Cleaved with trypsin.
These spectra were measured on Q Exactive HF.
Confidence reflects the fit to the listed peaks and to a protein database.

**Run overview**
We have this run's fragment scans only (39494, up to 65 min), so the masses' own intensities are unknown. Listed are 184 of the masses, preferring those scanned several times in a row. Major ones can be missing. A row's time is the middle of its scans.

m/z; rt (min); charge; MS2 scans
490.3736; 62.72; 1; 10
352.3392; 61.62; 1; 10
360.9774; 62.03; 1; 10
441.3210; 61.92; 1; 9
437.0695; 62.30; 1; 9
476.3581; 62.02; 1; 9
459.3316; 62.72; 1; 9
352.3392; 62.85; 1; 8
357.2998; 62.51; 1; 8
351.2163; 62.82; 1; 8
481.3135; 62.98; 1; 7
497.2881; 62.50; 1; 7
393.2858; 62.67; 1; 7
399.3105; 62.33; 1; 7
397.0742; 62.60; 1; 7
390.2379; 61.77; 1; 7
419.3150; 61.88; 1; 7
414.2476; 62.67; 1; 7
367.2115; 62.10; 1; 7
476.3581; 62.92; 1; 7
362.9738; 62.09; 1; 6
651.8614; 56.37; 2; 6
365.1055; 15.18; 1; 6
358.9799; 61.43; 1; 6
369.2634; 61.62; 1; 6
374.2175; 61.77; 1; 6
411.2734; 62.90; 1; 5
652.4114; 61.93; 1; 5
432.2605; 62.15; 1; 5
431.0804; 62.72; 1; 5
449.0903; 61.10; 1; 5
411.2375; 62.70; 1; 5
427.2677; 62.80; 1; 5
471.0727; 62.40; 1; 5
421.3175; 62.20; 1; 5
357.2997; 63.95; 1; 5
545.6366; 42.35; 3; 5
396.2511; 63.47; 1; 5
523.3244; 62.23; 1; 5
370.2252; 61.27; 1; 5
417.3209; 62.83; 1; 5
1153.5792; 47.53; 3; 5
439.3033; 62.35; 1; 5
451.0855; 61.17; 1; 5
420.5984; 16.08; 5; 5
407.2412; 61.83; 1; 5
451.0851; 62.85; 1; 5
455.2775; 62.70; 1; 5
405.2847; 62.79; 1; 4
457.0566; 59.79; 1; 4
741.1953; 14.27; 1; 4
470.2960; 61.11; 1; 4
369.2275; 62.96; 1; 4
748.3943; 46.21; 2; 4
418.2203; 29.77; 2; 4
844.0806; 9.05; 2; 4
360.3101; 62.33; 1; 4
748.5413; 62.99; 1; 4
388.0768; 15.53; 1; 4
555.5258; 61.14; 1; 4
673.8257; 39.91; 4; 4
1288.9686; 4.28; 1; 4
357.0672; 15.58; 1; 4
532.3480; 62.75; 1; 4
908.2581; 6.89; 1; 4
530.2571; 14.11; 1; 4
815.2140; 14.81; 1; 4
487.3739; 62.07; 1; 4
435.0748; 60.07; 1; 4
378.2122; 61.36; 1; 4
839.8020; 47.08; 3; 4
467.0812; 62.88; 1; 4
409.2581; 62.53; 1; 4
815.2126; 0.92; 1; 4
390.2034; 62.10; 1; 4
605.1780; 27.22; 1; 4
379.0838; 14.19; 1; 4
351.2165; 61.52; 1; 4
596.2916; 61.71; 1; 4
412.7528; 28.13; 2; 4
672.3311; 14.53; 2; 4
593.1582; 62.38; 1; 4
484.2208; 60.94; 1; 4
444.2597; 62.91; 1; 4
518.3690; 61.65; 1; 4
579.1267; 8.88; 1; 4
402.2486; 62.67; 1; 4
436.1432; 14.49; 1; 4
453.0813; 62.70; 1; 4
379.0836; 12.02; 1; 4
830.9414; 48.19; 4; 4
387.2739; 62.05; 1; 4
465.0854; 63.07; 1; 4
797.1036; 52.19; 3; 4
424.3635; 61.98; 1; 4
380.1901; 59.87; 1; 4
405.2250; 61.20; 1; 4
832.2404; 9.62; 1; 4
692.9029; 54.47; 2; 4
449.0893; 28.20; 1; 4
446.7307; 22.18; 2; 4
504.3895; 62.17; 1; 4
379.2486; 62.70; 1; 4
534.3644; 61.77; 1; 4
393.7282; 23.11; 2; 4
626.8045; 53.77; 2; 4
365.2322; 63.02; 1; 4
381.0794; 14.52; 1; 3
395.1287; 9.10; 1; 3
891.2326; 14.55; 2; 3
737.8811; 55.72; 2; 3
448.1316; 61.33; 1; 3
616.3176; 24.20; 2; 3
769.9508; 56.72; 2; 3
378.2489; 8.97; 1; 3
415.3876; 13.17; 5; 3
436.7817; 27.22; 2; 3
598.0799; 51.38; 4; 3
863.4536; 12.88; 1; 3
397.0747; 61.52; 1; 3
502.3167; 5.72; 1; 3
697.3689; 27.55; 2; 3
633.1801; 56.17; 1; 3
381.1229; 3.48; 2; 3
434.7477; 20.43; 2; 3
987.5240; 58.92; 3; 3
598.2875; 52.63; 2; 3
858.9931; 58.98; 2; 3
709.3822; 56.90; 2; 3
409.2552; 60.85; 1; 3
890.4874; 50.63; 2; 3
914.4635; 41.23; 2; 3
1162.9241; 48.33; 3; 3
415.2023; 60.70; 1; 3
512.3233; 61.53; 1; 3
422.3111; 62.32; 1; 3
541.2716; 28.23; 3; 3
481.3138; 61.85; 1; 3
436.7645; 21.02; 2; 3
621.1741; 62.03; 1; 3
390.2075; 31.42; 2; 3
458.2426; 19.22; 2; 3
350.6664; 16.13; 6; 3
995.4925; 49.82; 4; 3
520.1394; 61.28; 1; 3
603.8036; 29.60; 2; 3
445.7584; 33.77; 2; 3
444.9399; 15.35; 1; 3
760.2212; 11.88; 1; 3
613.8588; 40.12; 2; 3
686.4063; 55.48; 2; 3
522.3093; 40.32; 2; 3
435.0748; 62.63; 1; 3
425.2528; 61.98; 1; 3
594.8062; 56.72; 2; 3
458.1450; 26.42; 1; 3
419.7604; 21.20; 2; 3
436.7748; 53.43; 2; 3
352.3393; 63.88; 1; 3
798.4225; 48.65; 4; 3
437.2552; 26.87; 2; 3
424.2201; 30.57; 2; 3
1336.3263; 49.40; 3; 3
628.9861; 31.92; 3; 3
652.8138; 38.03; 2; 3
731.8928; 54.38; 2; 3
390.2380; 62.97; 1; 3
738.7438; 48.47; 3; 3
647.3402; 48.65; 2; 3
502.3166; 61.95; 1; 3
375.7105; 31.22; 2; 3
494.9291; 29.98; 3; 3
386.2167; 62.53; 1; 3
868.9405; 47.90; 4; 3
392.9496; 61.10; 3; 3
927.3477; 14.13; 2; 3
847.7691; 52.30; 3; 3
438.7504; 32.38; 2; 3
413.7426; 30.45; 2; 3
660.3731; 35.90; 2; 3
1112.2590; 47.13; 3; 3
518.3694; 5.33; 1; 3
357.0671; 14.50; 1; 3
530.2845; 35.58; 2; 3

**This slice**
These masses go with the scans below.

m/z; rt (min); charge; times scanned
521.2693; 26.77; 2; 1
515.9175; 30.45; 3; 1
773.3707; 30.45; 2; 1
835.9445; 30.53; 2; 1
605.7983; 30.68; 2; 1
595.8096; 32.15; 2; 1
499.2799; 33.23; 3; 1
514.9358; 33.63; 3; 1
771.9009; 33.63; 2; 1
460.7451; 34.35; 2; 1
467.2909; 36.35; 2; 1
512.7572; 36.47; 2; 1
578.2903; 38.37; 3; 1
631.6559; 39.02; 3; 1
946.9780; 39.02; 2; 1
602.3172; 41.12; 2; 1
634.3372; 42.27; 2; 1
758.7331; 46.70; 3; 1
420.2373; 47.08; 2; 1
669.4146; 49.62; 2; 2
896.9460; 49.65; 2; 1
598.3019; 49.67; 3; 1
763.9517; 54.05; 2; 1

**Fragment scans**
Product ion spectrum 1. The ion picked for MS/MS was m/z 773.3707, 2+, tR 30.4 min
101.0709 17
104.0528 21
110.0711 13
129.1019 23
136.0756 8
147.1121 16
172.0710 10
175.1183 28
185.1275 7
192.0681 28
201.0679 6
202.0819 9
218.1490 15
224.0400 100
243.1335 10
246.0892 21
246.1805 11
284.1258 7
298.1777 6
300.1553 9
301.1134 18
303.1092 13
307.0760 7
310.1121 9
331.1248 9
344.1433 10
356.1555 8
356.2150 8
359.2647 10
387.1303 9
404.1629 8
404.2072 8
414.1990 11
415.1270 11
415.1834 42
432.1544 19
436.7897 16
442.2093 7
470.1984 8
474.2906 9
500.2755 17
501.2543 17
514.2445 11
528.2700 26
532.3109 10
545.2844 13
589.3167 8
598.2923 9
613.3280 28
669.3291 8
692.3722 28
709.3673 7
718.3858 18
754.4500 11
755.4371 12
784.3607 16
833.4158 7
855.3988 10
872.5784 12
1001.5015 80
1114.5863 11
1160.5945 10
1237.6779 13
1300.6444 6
Peptide call: MNGELPADWKADAK [confident]
Marked peaks:
m/z 147.1121: y1 +K
m/z 218.1490: y2 +A
m/z 404.2072: y4 +AD
m/z 532.3109: y5 +K
m/z 718.3858: y6 +W
m/z 833.4158: y7 +D
m/z 1001.5015: y9 +PA
m/z 501.2543: y9++
m/z 1114.5863: y10 +L
m/z 1300.6444: y12 +GE
m/z 246.0892: b2 +MN
m/z 303.1092: b3 +G
m/z 432.1544: b4 +E
m/z 129.1019: y1-H2O
m/z 415.1270: b4-NH3
m/z 300.1553: internal GEL
m/z 301.1134: internal NGE
m/z 414.1990: internal NGEL
m/z 470.1984: internal PADW
m/z 598.2923: internal PADWK
m/z 669.3291: internal PADWKA
m/z 104.0528: immonium M

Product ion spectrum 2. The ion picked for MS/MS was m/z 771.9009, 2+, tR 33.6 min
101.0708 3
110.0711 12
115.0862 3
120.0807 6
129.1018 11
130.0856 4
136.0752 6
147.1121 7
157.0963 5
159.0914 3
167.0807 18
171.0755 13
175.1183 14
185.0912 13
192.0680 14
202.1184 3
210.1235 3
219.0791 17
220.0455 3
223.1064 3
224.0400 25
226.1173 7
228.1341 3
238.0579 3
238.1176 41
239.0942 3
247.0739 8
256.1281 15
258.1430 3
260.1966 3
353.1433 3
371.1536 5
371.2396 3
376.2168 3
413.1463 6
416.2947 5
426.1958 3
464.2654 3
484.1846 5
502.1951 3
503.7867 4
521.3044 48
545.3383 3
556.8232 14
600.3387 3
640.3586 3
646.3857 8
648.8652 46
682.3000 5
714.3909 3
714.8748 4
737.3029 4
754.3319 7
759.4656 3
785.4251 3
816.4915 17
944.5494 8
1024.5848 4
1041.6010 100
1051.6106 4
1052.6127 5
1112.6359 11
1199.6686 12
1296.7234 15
Peptide call: DMPSAPQGLTELKR [confident]
Marked peaks:
m/z 175.1183: y1 +R
m/z 416.2947: y3 +LK
m/z 545.3383: y4 +E
m/z 646.3857: y5 +T
m/z 759.4656: y6 +L
m/z 816.4915: y7 +G
m/z 944.5494: y8 +Q
m/z 1041.6010: y9 +P
m/z 521.3044: y9++
m/z 1112.6359: y10 +A
m/z 556.8232: y10++
m/z 1199.6686: y11 +S
m/z 600.3387: y11++
m/z 1296.7234: y12 +P
m/z 648.8652: y12++
m/z 714.3909: y13++ +M
m/z 247.0739: b2 +DM
m/z 502.1951: b5 +PSA
m/z 464.2654: y8-NH3++
m/z 413.1463: b4-H2O
m/z 484.1846: b5-H2O
m/z 219.0791: a2
m/z 157.0963: internal PS-CO
m/z 167.0807: internal PS-H2O
m/z 185.0912: internal PS
m/z 226.1173: internal PQ
m/z 238.1176: internal PSA-H2O
m/z 256.1281: internal PSA
m/z 101.0708: immonium Q

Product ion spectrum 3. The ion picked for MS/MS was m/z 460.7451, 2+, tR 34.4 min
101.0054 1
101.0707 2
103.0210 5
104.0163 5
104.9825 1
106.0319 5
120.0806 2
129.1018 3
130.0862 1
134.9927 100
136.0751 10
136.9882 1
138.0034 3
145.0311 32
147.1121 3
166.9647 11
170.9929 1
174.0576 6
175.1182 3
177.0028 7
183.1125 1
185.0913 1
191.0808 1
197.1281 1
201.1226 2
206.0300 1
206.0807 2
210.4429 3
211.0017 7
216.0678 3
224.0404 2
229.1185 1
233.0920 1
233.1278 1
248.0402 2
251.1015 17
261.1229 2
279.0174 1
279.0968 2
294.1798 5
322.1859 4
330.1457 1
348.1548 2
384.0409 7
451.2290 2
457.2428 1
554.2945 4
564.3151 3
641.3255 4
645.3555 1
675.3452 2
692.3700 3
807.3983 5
Peptide call: LDQLEFR [probable]
Marked peaks:
m/z 175.1182: y1 +R
m/z 322.1859: y2 +F
m/z 451.2290: y3 +E
m/z 564.3151: y4 +L
m/z 692.3700: y5 +Q
m/z 807.3983: y6 +D
m/z 229.1185: b2 +LD
m/z 675.3452: y5-NH3
m/z 201.1226: a2
m/z 101.0707: immonium Q
m/z 120.0806: immonium F

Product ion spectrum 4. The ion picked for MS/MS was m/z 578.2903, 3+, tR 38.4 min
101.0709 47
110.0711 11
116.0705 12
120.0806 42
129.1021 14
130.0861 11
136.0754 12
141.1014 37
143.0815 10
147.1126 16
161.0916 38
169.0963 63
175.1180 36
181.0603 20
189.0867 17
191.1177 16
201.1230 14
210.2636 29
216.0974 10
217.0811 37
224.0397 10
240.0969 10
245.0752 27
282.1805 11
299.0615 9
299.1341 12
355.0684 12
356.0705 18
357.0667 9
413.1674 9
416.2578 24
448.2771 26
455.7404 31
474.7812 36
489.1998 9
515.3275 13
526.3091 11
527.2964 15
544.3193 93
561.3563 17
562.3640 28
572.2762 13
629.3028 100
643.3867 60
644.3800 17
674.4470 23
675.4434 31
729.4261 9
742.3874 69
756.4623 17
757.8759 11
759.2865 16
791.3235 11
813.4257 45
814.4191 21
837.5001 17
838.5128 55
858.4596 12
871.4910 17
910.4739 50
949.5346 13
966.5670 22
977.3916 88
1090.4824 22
Peptide call: AFGRDDEADLVQQLR [confident]
Marked peaks:
m/z 175.1180: y1 +R
m/z 416.2578: y3 +QL
m/z 544.3193: y4 +Q
m/z 643.3867: y5 +V
m/z 756.4623: y6 +L
m/z 871.4910: y7 +D
m/z 757.8759: y13++
m/z 791.3235: b7
m/z 977.3916: b9 +AD
m/z 489.1998: b9++
m/z 1090.4824: b10 +L
m/z 526.3091: y4-H2O
m/z 527.2964: y4-NH3
m/z 191.1177: a2
m/z 572.2762: precursor-H2O+++
m/z 101.0709: immonium Q
m/z 120.0806: immonium F

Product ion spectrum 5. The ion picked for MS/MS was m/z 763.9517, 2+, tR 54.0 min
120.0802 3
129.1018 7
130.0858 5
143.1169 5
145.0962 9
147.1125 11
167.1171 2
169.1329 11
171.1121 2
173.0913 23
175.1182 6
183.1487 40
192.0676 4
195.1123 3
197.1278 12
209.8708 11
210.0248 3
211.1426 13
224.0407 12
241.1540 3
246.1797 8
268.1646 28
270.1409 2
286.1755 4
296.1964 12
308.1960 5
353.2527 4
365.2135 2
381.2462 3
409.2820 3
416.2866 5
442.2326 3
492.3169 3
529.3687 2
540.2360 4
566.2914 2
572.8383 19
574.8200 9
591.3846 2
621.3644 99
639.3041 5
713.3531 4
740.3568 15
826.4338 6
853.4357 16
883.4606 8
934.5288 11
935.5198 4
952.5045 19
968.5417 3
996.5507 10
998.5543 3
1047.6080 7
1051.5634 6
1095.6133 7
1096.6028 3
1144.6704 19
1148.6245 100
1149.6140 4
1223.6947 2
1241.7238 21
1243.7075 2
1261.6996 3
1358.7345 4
Peptide call: TALPPLGNSFIGLVK [confident]
Marked peaks:
m/z 147.1125: y1 +K
m/z 246.1797: y2 +V
m/z 416.2866: y4 +GL
m/z 529.3687: y5 +I
m/z 934.5288: y9
m/z 1047.6080: y10 +L
m/z 1144.6704: y11 +P
m/z 572.8383: y11++
m/z 1241.7238: y12 +P
m/z 621.3644: y12++
m/z 173.0913: b2 +TA
m/z 286.1755: b3 +L
m/z 129.1018: y1-H2O
m/z 130.0858: y1-NH3
m/z 268.1646: b3-H2O
m/z 365.2135: b4-H2O
m/z 145.0962: a2
m/z 143.1169: internal LG-CO
m/z 167.1171: internal PP-CO
m/z 171.1121: internal LG
m/z 183.1487: internal LP-CO
m/z 195.1123: internal PP
m/z 211.1426: internal LP
m/z 308.1960: internal LPP
m/z 566.2914: internal PPLGNS
m/z 120.0802: immonium F

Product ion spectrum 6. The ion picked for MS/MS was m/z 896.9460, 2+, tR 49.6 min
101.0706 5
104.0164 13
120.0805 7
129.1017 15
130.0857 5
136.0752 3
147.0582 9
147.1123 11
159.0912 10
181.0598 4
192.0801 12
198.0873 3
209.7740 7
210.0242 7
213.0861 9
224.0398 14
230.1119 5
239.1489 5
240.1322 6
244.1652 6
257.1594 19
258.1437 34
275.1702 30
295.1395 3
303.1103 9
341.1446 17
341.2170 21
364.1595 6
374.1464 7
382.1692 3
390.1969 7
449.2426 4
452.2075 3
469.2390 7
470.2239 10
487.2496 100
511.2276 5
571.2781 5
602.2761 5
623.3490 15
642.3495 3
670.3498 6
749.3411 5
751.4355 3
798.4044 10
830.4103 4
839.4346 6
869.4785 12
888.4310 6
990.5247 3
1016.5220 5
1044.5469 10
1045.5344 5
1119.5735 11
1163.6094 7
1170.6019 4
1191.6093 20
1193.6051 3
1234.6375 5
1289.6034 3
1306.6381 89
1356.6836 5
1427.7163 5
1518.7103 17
Peptide call: DREGIVQVFFDPDQK [confident]
Marked peaks:
m/z 147.1123: y1 +K
m/z 275.1702: y2 +Q
m/z 390.1969: y3 +D
m/z 487.2496: y4 +P
m/z 602.2761: y5 +D
m/z 749.3411: y6 +F
m/z 839.4346: y14++
m/z 571.2781: b5
m/z 670.3498: b6 +V
m/z 798.4044: b7 +Q
m/z 449.2426: b8++ +V
m/z 1044.5469: b9 +F
m/z 1191.6093: b10 +F
m/z 1306.6381: b11 +D
m/z 1518.7103: b13 +PD
m/z 129.1017: y1-H2O
m/z 130.0857: y1-NH3
m/z 257.1594: y2-H2O
m/z 258.1437: y2-NH3
m/z 469.2390: y4-H2O
m/z 470.2239: y4-NH3
m/z 1289.6034: b11-NH3
m/z 1163.6094: a10
m/z 888.4310: precursor-NH3++
m/z 213.0861: internal DP
m/z 341.1446: internal PDQ
m/z 341.2170: internal IVQ
m/z 101.0706: immonium Q
m/z 120.0805: immonium F

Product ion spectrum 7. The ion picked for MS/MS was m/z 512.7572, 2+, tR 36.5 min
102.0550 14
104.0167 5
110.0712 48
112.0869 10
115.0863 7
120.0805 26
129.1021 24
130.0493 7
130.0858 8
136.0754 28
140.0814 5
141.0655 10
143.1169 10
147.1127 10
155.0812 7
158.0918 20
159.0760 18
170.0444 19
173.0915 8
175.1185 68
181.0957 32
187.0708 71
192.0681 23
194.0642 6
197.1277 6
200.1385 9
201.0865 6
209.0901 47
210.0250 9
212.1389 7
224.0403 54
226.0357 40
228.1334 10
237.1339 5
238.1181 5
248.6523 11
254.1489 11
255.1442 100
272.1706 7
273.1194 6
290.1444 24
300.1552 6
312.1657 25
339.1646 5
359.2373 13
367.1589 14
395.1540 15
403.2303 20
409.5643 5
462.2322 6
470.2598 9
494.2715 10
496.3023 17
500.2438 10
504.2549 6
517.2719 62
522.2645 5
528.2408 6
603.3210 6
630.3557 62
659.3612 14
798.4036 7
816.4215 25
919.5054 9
Peptide call: (-17.03)-QPGELNIDR [confident]
Marked peaks:
m/z 175.1185: y1 +R
m/z 290.1444: y2 +D
m/z 403.2303: y3 +I
m/z 517.2719: y4 +N
m/z 630.3557: y5 +L
m/z 816.4215: y7 +GE
m/z 209.0901: b2 +(-17.03)-QP
m/z 395.1540: b4 +GE
m/z 158.0918: y1-NH3
m/z 273.1194: y2-NH3
m/z 500.2438: y4-NH3
m/z 798.4036: y7-H2O
m/z 192.0681: b2-NH3
m/z 181.0957: a2
m/z 238.1181: a3
m/z 367.1589: a4
m/z 300.1552: internal GEL
m/z 470.2598: internal ELNI
m/z 102.0550: immonium E
m/z 112.0869: immonium R-NH3

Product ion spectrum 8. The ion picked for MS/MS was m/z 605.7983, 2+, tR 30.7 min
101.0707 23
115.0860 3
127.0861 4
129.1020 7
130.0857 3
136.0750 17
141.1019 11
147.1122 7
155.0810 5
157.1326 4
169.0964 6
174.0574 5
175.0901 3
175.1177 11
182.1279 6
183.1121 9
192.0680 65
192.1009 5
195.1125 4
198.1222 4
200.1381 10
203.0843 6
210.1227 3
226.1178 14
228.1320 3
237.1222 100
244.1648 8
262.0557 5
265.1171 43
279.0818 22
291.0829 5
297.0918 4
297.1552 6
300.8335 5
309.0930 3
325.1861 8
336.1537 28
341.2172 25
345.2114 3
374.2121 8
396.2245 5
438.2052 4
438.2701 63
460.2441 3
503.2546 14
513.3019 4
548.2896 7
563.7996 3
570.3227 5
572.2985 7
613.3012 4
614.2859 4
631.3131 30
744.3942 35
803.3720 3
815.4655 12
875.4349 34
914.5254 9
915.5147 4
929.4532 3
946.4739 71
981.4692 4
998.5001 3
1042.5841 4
Peptide call: TYAMLQEAQR [confident]
Marked peaks:
m/z 175.1177: y1 +R
m/z 374.2121: y3 +AQ
m/z 503.2546: y4 +E
m/z 631.3131: y5 +Q
m/z 744.3942: y6 +L
m/z 875.4349: y7 +M
m/z 946.4739: y8 +A
m/z 265.1171: b2 +TY
m/z 336.1537: b3 +A
m/z 613.3012: y5-H2O
m/z 614.2859: y5-NH3
m/z 929.4532: y8-NH3
m/z 237.1222: a2
m/z 175.0901: internal AM-CO
m/z 203.0843: internal AM
m/z 101.0707: immonium Q
m/z 136.0750: immonium Y
Probable second peptide in the scan: APQVYTIPPPK, charge 2, m/z 605.84; its peaks: y1 147.1122, b2 169.0964, y2 244.1648, b3 297.1552, y3 341.2172, b4 396.2245, y4 438.2701, y7 815.4655, y8 914.5254, y9 1042.5841

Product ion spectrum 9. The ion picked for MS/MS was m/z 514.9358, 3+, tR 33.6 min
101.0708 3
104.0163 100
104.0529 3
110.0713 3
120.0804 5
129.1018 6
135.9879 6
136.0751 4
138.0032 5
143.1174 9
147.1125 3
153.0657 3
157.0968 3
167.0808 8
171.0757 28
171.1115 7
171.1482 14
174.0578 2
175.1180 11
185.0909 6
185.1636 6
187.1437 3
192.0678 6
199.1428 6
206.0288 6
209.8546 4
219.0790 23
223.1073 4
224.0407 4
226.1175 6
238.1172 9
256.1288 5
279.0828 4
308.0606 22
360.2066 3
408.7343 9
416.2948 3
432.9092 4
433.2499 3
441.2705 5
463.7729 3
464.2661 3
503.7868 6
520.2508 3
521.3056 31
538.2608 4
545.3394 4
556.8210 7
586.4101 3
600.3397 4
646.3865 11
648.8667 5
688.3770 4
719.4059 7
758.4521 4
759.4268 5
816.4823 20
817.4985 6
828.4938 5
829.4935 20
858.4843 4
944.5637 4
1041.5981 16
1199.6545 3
The same neutral mass as scan 2, at another charge and at about the same time. The peaks in common include scan 2's y7, y8, y9, y9++, y10++, y11, y11++ and y12++.
Peptide call: DMPSAPQGLTELKR [confident]
Marked peaks:
m/z 175.1180: y1 +R
m/z 416.2948: y3 +LK
m/z 545.3394: y4 +E
m/z 646.3865: y5 +T
m/z 816.4823: y7 +GL
m/z 944.5637: y8 +Q
m/z 1041.5981: y9 +P
m/z 521.3056: y9++
m/z 556.8210: y10++ +A
m/z 1199.6545: y11 +S
m/z 600.3397: y11++
m/z 648.8667: y12++ +P
m/z 432.9092: y12+++
m/z 463.7729: y8-H2O++
m/z 464.2661: y8-NH3++
m/z 219.0790: a2
m/z 238.1172: internal PSA-H2O
m/z 256.1288: internal PSA
m/z 538.2608: internal PSAPQG
m/z 101.0708: immonium Q
m/z 104.0529: immonium M

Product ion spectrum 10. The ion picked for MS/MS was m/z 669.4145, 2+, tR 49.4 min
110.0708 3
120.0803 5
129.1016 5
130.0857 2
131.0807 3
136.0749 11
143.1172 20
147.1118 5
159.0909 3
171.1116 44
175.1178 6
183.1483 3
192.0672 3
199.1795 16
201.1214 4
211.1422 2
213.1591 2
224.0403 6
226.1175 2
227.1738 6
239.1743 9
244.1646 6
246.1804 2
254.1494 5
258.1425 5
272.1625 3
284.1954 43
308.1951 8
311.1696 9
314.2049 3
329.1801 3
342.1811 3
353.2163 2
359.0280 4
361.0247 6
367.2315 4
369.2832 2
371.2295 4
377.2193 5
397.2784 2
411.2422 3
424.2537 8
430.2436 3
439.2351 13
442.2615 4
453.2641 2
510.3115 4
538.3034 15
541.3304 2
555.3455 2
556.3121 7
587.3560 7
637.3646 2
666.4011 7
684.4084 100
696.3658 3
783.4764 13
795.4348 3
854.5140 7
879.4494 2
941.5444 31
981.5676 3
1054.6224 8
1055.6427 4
Peptide call: AVLISAVPPLMVK [confident]
Marked peaks:
m/z 147.1118: y1 +K
m/z 246.1804: y2 +V
m/z 377.2193: y3 +M
m/z 587.3560: y5 +PL
m/z 684.4084: y6 +P
m/z 783.4764: y7 +V
m/z 854.5140: y8 +A
m/z 941.5444: y9 +S
m/z 1054.6224: y10 +I
m/z 171.1116: b2 +AV
m/z 284.1954: b3 +L
m/z 397.2784: b4 +I
m/z 555.3455: b6 +SA
m/z 129.1016: y1-H2O
m/z 130.0857: y1-NH3
m/z 143.1172: a2
m/z 369.2832: a4
m/z 183.1483: internal PL-CO
m/z 199.1795: internal LI-CO
m/z 201.1214: internal IS
m/z 211.1422: internal PL
m/z 213.1591: internal VL
m/z 227.1738: internal LI
m/z 258.1425: internal SAV
m/z 308.1951: internal PPL
m/z 314.2049: internal LIS
m/z 342.1811: internal PLM
m/z 371.2295: internal ISAV
m/z 439.2351: internal PPLM
m/z 538.3034: internal PPLMV

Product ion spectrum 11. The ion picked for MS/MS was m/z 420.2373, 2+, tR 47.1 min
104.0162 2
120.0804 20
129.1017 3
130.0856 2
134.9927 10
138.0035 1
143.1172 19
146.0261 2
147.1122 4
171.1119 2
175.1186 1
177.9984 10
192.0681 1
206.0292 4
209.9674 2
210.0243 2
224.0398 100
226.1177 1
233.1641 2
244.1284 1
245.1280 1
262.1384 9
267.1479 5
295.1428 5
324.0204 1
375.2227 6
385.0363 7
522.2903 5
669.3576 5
Peptide call: GLFFIDK [confident]
Marked peaks:
m/z 147.1122: y1 +K
m/z 262.1384: y2 +D
m/z 375.2227: y3 +I
m/z 522.2903: y4 +F
m/z 669.3576: y5 +F
m/z 171.1119: b2 +GL
m/z 129.1017: y1-H2O
m/z 130.0856: y1-NH3
m/z 244.1284: y2-H2O
m/z 143.1172: a2
m/z 120.0804: immonium F

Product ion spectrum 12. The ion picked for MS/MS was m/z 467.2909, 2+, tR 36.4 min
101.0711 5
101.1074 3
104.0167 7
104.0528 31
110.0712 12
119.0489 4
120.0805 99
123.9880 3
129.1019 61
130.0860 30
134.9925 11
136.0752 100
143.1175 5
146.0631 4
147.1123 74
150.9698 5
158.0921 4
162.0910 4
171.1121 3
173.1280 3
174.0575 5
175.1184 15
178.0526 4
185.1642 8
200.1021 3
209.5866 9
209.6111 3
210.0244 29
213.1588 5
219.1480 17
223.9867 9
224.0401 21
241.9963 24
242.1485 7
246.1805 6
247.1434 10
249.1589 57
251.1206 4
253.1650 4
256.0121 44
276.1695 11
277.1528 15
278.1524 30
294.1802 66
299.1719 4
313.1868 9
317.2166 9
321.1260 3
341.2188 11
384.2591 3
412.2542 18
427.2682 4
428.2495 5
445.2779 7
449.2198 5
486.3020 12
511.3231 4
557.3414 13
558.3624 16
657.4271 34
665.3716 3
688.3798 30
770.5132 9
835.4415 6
Peptide call: YLVLQAVK [confident]
Marked peaks:
m/z 147.1123: y1 +K
m/z 246.1805: y2 +V
m/z 317.2166: y3 +A
m/z 445.2779: y4 +Q
m/z 558.3624: y5 +L
m/z 657.4271: y6 +V
m/z 770.5132: y7 +L
m/z 277.1528: b2 +YL
m/z 129.1019: y1-H2O
m/z 130.0860: y1-NH3
m/z 427.2682: y4-H2O
m/z 428.2495: y4-NH3
m/z 249.1589: a2
m/z 299.1719: internal QAV
m/z 313.1868: internal LQA
m/z 341.2188: internal VLQ
m/z 412.2542: internal VLQA
m/z 101.0711: immonium Q
m/z 101.1074: immonium K
m/z 136.0752: immonium Y
Probable second peptide in the scan: VFMAPLTR, charge 2, m/z 467.76; its peaks: y1 175.1184, b2 247.1434, b4 449.2198, y4 486.3020, y5 557.3414, y6 688.3798, y7 835.4415

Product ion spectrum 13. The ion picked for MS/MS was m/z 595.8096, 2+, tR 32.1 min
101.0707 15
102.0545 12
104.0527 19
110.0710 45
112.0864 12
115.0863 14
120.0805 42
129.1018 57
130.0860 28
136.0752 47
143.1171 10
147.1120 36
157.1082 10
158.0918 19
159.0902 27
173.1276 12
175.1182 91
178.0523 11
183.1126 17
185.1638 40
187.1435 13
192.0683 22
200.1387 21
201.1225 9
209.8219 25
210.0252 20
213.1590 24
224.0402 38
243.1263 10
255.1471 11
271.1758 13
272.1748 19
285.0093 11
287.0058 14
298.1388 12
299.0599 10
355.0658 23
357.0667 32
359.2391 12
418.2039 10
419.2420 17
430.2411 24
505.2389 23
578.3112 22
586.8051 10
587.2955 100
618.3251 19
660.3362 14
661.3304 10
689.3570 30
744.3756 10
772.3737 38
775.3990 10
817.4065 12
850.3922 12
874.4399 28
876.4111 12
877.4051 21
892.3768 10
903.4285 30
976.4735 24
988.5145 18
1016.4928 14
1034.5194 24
Peptide call: RMQLNEMLR [confident]
Marked peaks:
m/z 175.1182: y1 +R
m/z 419.2420: y3 +ML
m/z 775.3990: y6 +LNE
m/z 1034.5194: y8 +MQ
m/z 772.3737: b6
m/z 903.4285: b7 +M
m/z 1016.4928: b8 +L
m/z 157.1082: y1-H2O
m/z 158.0918: y1-NH3
m/z 271.1758: y2-NH3
m/z 744.3756: a6
m/z 586.8051: precursor-H2O++
m/z 587.2955: precursor-NH3++
m/z 101.0707: immonium Q
m/z 102.0545: immonium E
m/z 104.0527: immonium M
m/z 112.0864: immonium R-NH3

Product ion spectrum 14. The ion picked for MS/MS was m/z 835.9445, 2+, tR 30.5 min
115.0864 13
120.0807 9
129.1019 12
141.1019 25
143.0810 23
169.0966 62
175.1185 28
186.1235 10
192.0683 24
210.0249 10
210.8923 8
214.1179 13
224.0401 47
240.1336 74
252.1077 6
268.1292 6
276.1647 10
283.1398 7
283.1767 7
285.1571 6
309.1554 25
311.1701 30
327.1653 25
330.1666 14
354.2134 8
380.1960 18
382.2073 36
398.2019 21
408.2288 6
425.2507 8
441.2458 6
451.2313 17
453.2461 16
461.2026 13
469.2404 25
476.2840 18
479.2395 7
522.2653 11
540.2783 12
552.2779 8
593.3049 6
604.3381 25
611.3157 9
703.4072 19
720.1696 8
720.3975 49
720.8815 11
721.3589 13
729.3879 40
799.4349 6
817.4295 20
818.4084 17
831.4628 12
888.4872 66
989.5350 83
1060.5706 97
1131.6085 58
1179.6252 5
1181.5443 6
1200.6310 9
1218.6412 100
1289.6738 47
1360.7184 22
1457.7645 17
Peptide call: AAAPAASAATGQVQSLTR [confident]
Marked peaks:
m/z 175.1185: y1 +R
m/z 276.1647: y2 +T
m/z 476.2840: y4 +SL
m/z 604.3381: y5 +Q
m/z 703.4072: y6 +V
m/z 831.4628: y7 +Q
m/z 888.4872: y8 +G
m/z 989.5350: y9 +T
m/z 1060.5706: y10 +A
m/z 1131.6085: y11 +A
m/z 1218.6412: y12 +S
m/z 1289.6738: y13 +A
m/z 1360.7184: y14 +A
m/z 1457.7645: y15 +P
m/z 729.3879: y15++
m/z 143.0810: b2 +AA
m/z 214.1179: b3 +A
m/z 311.1701: b4 +P
m/z 382.2073: b5 +A
m/z 453.2461: b6 +A
m/z 540.2783: b7 +S
m/z 611.3157: b8 +A
m/z 1200.6310: y12-H2O
m/z 522.2653: b7-H2O
m/z 593.3049: b8-H2O
m/z 115.0864: a2
m/z 186.1235: a3
m/z 283.1767: a4
m/z 354.2134: a5
m/z 425.2507: a6
m/z 141.1019: internal AP-CO
m/z 169.0966: internal AP
m/z 240.1336: internal AAP
m/z 285.1571: internal GQV
m/z 327.1653: internal PAAS
m/z 398.2019: internal PAASA
m/z 469.2404: internal PAASAA

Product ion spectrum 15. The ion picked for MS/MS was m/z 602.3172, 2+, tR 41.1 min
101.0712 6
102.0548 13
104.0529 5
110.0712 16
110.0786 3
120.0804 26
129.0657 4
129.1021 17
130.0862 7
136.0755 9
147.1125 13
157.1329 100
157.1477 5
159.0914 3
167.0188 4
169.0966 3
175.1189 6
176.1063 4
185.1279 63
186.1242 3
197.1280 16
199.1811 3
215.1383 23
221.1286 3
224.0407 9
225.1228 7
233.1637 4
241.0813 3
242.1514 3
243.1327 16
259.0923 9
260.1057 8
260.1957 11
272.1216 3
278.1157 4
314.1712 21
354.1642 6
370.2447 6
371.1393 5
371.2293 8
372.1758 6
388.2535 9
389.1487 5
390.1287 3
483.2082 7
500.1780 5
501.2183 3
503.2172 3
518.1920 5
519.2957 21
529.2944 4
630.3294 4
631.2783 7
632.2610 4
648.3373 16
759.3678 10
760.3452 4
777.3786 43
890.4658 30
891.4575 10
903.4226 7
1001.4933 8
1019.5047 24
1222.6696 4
Peptide call: ALEIEEMQLK [confident]
Marked peaks:
m/z 147.1125: y1 +K
m/z 260.1957: y2 +L
m/z 388.2535: y3 +Q
m/z 519.2957: y4 +M
m/z 648.3373: y5 +E
m/z 777.3786: y6 +E
m/z 890.4658: y7 +I
m/z 1019.5047: y8 +E
m/z 185.1279: b2 +AL
m/z 314.1712: b3 +E
m/z 129.1021: y1-H2O
m/z 130.0862: y1-NH3
m/z 370.2447: y3-H2O
m/z 371.2293: y3-NH3
m/z 630.3294: y5-H2O
m/z 759.3678: y6-H2O
m/z 760.3452: y6-NH3
m/z 1001.4933: y8-H2O
m/z 157.1329: a2
m/z 215.1383: internal LE-CO
m/z 225.1228: internal LE-H2O
m/z 241.0813: internal EE-H2O
m/z 242.1514: internal QL
m/z 243.1327: internal LE
m/z 259.0923: internal EE
m/z 260.1057: internal MQ
m/z 354.1642: internal EIE-H2O
m/z 371.1393: internal EMQ-H2O
m/z 372.1758: internal EIE
m/z 389.1487: internal EMQ
m/z 501.2183: internal EIEE
m/z 503.2172: internal IEEM
m/z 518.1920: internal EEMQ
m/z 101.0712: immonium Q
m/z 102.0548: immonium E
m/z 104.0529: immonium M

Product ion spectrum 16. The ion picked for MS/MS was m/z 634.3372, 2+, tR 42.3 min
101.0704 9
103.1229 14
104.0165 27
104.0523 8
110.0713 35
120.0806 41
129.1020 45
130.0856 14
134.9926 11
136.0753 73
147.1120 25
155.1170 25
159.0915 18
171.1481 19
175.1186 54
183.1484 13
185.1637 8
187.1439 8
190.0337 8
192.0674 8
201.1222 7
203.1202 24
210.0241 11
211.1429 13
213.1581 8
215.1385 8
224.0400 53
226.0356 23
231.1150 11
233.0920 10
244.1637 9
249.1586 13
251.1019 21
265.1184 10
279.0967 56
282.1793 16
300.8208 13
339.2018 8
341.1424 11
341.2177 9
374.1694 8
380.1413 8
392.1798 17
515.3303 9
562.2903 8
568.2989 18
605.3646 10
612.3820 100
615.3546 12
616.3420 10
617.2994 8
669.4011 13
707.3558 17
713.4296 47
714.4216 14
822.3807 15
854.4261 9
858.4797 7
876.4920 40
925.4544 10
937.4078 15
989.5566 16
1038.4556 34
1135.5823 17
Peptide call: YDLYTPGALVR [confident]
Marked peaks:
m/z 175.1186: y1 +R
m/z 515.3303: y5
m/z 612.3820: y6 +P
m/z 713.4296: y7 +T
m/z 876.4920: y8 +Y
m/z 279.0967: b2 +YD
m/z 392.1798: b3 +L
m/z 858.4797: y8-H2O
m/z 374.1694: b3-H2O
m/z 251.1019: a2
m/z 339.2018: internal PGAL
m/z 341.2177: internal GALV
m/z 136.0753: immonium Y

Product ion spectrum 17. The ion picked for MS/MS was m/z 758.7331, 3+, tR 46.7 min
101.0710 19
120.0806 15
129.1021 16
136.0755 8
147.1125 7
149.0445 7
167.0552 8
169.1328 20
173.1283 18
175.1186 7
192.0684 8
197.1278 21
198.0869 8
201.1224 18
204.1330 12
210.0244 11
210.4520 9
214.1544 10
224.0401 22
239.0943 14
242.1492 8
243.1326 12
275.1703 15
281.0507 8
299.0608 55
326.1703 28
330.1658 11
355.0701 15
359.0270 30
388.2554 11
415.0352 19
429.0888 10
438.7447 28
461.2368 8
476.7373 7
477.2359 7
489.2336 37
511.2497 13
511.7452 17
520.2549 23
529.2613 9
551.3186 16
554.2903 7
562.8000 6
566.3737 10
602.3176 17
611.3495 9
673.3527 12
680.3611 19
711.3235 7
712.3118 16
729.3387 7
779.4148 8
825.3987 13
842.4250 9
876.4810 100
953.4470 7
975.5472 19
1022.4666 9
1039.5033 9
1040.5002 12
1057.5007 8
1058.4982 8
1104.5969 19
Peptide call: QLEKDDIQSIEVPVEYIAGK [confident]
Marked peaks:
m/z 147.1125: y1 +K
m/z 204.1330: y2 +G
m/z 275.1703: y3 +A
m/z 388.2554: y4 +I
m/z 551.3186: y5 +Y
m/z 680.3611: y6 +E
m/z 876.4810: y8 +PV
m/z 438.7447: y8++
m/z 975.5472: y9 +V
m/z 1104.5969: y10 +E
m/z 242.1492: b2 +QL
m/z 729.3387: b6
m/z 842.4250: b7 +I
m/z 529.2613: b9++ +QS
m/z 129.1021: y1-H2O
m/z 711.3235: b6-H2O
m/z 712.3118: b6-NH3
m/z 825.3987: b7-NH3
m/z 953.4470: b8-NH3
m/z 476.7373: b8-H2O++
m/z 477.2359: b8-NH3++
m/z 1039.5033: b9-H2O
m/z 520.2549: b9-H2O++
m/z 101.0710: a1
m/z 214.1544: a2
m/z 169.1328: internal VP-CO
m/z 173.1283: internal SI-CO
m/z 197.1278: internal VP
m/z 201.1224: internal SI
m/z 243.1326: internal LE
m/z 326.1703: internal EVP
m/z 330.1658: internal SIE
m/z 489.2336: internal PVEY
m/z 602.3176: internal PVEYI
m/z 673.3527: internal PVEYIA
m/z 136.0755: immonium Y
m/z 1040.5002: b9-H2O isotope

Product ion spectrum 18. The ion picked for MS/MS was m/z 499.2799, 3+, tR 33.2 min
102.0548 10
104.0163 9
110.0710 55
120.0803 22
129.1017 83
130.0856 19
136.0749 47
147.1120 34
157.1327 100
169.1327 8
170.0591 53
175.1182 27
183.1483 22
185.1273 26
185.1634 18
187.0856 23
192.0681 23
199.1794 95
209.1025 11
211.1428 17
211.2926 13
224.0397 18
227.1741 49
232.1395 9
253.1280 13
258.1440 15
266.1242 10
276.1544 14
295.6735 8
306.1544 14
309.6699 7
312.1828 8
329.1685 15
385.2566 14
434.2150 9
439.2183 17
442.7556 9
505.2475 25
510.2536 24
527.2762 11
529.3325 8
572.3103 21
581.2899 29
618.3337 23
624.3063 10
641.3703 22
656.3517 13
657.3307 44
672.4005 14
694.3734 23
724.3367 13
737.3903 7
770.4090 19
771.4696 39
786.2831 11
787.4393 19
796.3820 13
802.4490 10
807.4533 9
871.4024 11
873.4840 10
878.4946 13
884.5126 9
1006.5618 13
Peptide call: ALPAHQALLAAYEK [confident]
Marked peaks:
m/z 147.1120: y1 +K
m/z 276.1544: y2 +E
m/z 439.2183: y3 +Y
m/z 510.2536: y4 +A
m/z 581.2899: y5 +A
m/z 694.3734: y6 +L
m/z 807.4533: y7 +L
m/z 878.4946: y8 +A
m/z 1006.5618: y9 +Q
m/z 572.3103: y10++ +H
m/z 656.3517: y12++ +PA
m/z 185.1273: b2 +AL
m/z 618.3337: b6
m/z 309.6699: b6++
m/z 802.4490: b8 +AL
m/z 129.1017: y1-H2O
m/z 130.0856: y1-NH3
m/z 258.1440: y2-H2O
m/z 157.1327: a2
m/z 306.1544: internal PAH
m/z 434.2150: internal PAHQ
m/z 505.2475: internal PAHQA
m/z 102.0548: immonium E
m/z 110.0710: immonium H
m/z 136.0749: immonium Y

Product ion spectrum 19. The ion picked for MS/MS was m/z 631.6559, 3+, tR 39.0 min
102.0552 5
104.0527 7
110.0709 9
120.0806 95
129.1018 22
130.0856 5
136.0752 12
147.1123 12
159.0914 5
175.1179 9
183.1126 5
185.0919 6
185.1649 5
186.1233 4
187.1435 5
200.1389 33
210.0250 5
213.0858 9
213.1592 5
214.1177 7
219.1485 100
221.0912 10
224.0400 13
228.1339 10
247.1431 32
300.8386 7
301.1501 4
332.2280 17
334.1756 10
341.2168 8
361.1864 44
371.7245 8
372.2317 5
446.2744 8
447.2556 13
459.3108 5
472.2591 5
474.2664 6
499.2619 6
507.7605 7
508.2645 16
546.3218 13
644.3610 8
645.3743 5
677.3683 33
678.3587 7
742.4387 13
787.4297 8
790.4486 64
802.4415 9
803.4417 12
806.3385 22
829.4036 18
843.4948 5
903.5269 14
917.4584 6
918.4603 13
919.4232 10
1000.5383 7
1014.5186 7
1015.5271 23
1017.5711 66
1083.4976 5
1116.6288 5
Peptide call: NRENYEIMTPQSIGLK [probable]
Marked peaks:
m/z 147.1123: y1 +K
m/z 742.4387: y7
m/z 371.7245: y7++
m/z 843.4948: y8 +T
m/z 806.3385: b6
m/z 919.4232: b7 +I
m/z 129.1018: y1-H2O
m/z 130.0856: y1-NH3
m/z 102.0552: immonium E
m/z 104.0527: immonium M
m/z 136.0752: immonium Y
Probable second peptide in the scan: FVNILMVDGKK, charge 2, m/z 632.36; its peaks: b2 247.1431, y3 332.2280, b3 361.1864, y4 447.2556, b4 474.2664, y5 546.3218, y7 790.4486, y8 903.5269, y9 1017.5711

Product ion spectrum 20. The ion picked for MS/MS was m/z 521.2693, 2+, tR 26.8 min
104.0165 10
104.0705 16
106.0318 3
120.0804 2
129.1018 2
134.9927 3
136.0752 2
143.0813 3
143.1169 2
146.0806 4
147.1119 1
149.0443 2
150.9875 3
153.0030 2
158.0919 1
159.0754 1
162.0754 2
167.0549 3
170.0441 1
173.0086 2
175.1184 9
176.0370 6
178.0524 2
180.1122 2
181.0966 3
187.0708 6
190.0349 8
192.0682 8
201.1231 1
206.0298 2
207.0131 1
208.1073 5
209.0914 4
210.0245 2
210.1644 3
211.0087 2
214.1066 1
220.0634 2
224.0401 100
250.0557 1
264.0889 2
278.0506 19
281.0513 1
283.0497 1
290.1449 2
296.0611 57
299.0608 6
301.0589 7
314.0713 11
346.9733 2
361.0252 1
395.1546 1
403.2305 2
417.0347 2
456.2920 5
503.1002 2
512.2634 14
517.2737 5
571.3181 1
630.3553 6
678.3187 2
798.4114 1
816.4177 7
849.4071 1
Relative to scan 7, this peptide measures about 17.02 Da heavier. Recurring here: that scan's y1, y2, y3, y4, y5 and y7.
Peptide call: QPGELNIDR [probable]
Marked peaks:
m/z 175.1184: y1 +R
m/z 290.1449: y2 +D
m/z 403.2305: y3 +I
m/z 517.2737: y4 +N
m/z 630.3553: y5 +L
m/z 816.4177: y7 +GE
m/z 158.0919: y1-NH3
m/z 798.4114: y7-H2O
m/z 208.1073: b2-H2O
m/z 209.0914: b2-NH3
m/z 395.1546: b4-NH3
m/z 849.4071: b8-H2O
m/z 512.2634: precursor-H2O++

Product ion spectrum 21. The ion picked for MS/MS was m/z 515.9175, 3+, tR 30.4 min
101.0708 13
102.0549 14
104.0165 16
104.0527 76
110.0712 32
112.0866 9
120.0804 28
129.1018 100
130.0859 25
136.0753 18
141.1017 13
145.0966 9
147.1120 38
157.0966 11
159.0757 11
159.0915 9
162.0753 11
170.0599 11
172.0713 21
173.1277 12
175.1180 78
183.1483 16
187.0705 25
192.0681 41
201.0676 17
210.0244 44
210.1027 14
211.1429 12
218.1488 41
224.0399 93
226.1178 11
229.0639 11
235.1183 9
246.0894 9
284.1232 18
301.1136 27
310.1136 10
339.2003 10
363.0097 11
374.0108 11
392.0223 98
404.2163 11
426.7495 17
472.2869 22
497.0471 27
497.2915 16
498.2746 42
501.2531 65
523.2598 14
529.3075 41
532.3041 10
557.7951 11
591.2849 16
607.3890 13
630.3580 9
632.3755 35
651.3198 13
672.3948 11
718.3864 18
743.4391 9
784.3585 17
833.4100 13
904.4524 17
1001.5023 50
The same neutral mass as scan 1, in a different charge state and at about the same time. Recurring here: that scan's y1, y2, y4, y5, y6, y7, y9 and y9++.
Peptide call: MNGELPADWKADAK [confident]
Marked peaks:
m/z 147.1120: y1 +K
m/z 218.1488: y2 +A
m/z 404.2163: y4 +AD
m/z 532.3041: y5 +K
m/z 718.3864: y6 +W
m/z 833.4100: y7 +D
m/z 904.4524: y8 +A
m/z 1001.5023: y9 +P
m/z 501.2531: y9++
m/z 557.7951: y10++ +L
m/z 246.0894: b2 +MN
m/z 129.1018: y1-H2O
m/z 130.0859: y1-NH3
m/z 229.0639: b2-NH3
m/z 284.1232: internal PAD
m/z 301.1136: internal NGE
m/z 102.0549: immonium E
m/z 104.0527: immonium M
m/z 159.0915: immonium W

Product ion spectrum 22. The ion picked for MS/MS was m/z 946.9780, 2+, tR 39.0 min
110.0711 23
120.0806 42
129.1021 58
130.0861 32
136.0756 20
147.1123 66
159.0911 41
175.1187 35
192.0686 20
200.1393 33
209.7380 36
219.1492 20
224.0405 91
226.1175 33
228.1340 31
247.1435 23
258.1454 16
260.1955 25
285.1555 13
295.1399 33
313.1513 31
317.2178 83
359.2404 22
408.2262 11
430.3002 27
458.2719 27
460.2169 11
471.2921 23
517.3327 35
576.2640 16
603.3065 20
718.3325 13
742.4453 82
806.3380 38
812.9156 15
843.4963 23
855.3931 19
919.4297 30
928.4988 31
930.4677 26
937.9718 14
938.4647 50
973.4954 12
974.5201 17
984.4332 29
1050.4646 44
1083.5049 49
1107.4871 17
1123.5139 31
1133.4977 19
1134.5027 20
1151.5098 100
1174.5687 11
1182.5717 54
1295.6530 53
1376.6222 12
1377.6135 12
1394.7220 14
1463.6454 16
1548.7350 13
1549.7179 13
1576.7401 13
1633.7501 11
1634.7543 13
Same neutral mass as scan 19, at another charge and at about the same time. The peaks in common include that scan's b6, b7, y1, y7 and y8.
Peptide call: NRENYEIMTPQSIGLK [confident]
Marked peaks:
m/z 147.1123: y1 +K
m/z 260.1955: y2 +L
m/z 317.2178: y3 +G
m/z 430.3002: y4 +I
m/z 517.3327: y5 +S
m/z 742.4453: y7 +PQ
m/z 843.4963: y8 +T
m/z 974.5201: y9 +M
m/z 806.3380: b6
m/z 919.4297: b7 +I
m/z 1050.4646: b8 +M
m/z 1151.5098: b9 +T
m/z 576.2640: b9++
m/z 1376.6222: b11 +PQ
m/z 1463.6454: b12 +S
m/z 1576.7401: b13 +I
m/z 1633.7501: b14 +G
m/z 129.1021: y1-H2O
m/z 130.0861: y1-NH3
m/z 1133.4977: b9-H2O
m/z 1123.5139: a9
m/z 1548.7350: a13
m/z 937.9718: precursor-H2O++
m/z 938.4647: precursor-NH3++
m/z 226.1175: internal PQ
m/z 258.1454: internal SIG
m/z 295.1399: internal PQS-H2O
m/z 313.1513: internal PQS
m/z 136.0756: immonium Y
m/z 1134.5027: b9-H2O isotope
m/z 1634.7543: b14 isotope

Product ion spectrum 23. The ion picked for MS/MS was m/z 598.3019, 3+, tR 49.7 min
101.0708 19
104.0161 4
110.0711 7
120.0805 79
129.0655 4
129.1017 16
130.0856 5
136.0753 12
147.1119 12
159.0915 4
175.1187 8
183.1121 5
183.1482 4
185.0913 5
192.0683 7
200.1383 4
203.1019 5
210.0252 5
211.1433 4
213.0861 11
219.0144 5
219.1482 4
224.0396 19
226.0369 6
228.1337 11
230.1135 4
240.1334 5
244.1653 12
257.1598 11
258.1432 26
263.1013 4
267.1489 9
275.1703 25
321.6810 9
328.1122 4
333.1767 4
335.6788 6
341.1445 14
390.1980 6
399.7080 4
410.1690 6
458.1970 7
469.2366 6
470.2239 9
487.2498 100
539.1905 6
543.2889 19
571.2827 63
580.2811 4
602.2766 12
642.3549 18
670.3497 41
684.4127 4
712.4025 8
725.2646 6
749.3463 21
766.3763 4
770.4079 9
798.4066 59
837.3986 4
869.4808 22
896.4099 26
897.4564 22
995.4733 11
The same neutral mass as scan 6, at another charge and at about the same time. Shared peaks include that scan's b6, b7, y1, y2, y3, y4, y5 and y6.
Peptide call: DREGIVQVFFDPDQK [confident]
Marked peaks:
m/z 147.1119: y1 +K
m/z 275.1703: y2 +Q
m/z 390.1980: y3 +D
m/z 487.2498: y4 +P
m/z 602.2766: y5 +D
m/z 749.3463: y6 +F
m/z 896.4099: y7 +F
m/z 995.4733: y8 +V
m/z 458.1970: b4
m/z 571.2827: b5 +I
m/z 670.3497: b6 +V
m/z 335.6788: b6++
m/z 798.4066: b7 +Q
m/z 399.7080: b7++
m/z 129.1017: y1-H2O
m/z 130.0856: y1-NH3
m/z 257.1598: y2-H2O
m/z 258.1432: y2-NH3
m/z 469.2366: y4-H2O
m/z 470.2239: y4-NH3
m/z 543.2889: a5
m/z 642.3549: a6
m/z 770.4079: a7
m/z 185.0913: internal DP-CO
m/z 200.1383: internal VQ-CO
m/z 213.0861: internal DP
m/z 228.1337: internal VQ
m/z 263.1013: internal FD
m/z 328.1122: internal DPD
m/z 341.1445: internal PDQ
m/z 410.1690: internal FFD
m/z 101.0708: immonium Q
m/z 120.0805: immonium F

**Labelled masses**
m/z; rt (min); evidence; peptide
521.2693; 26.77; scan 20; QPGELNIDR
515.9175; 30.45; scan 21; MNGELPADWKADAK
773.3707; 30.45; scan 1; MNGELPADWKADAK
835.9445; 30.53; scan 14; AAAPAASAATGQVQSLTR
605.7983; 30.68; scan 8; TYAMLQEAQR
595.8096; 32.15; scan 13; RMQLNEMLR
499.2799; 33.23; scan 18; ALPAHQALLAAYEK
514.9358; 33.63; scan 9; DMPSAPQGLTELKR
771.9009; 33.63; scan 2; DMPSAPQGLTELKR
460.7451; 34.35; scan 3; LDQLEFR
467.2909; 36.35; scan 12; YLVLQAVK
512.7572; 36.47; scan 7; (-17.03)-QPGELNIDR
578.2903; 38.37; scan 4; AFGRDDEADLVQQLR
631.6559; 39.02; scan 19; NRENYEIMTPQSIGLK
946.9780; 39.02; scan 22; NRENYEIMTPQSIGLK
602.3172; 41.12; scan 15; ALEIEEMQLK
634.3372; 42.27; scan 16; YDLYTPGALVR
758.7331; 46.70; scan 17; QLEKDDIQSIEVPVEYIAGK
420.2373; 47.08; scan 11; GLFFIDK
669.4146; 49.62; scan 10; AVLISAVPPLMVK
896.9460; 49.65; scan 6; DREGIVQVFFDPDQK
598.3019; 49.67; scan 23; DREGIVQVFFDPDQK
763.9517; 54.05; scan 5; TALPPLGNSFIGLVK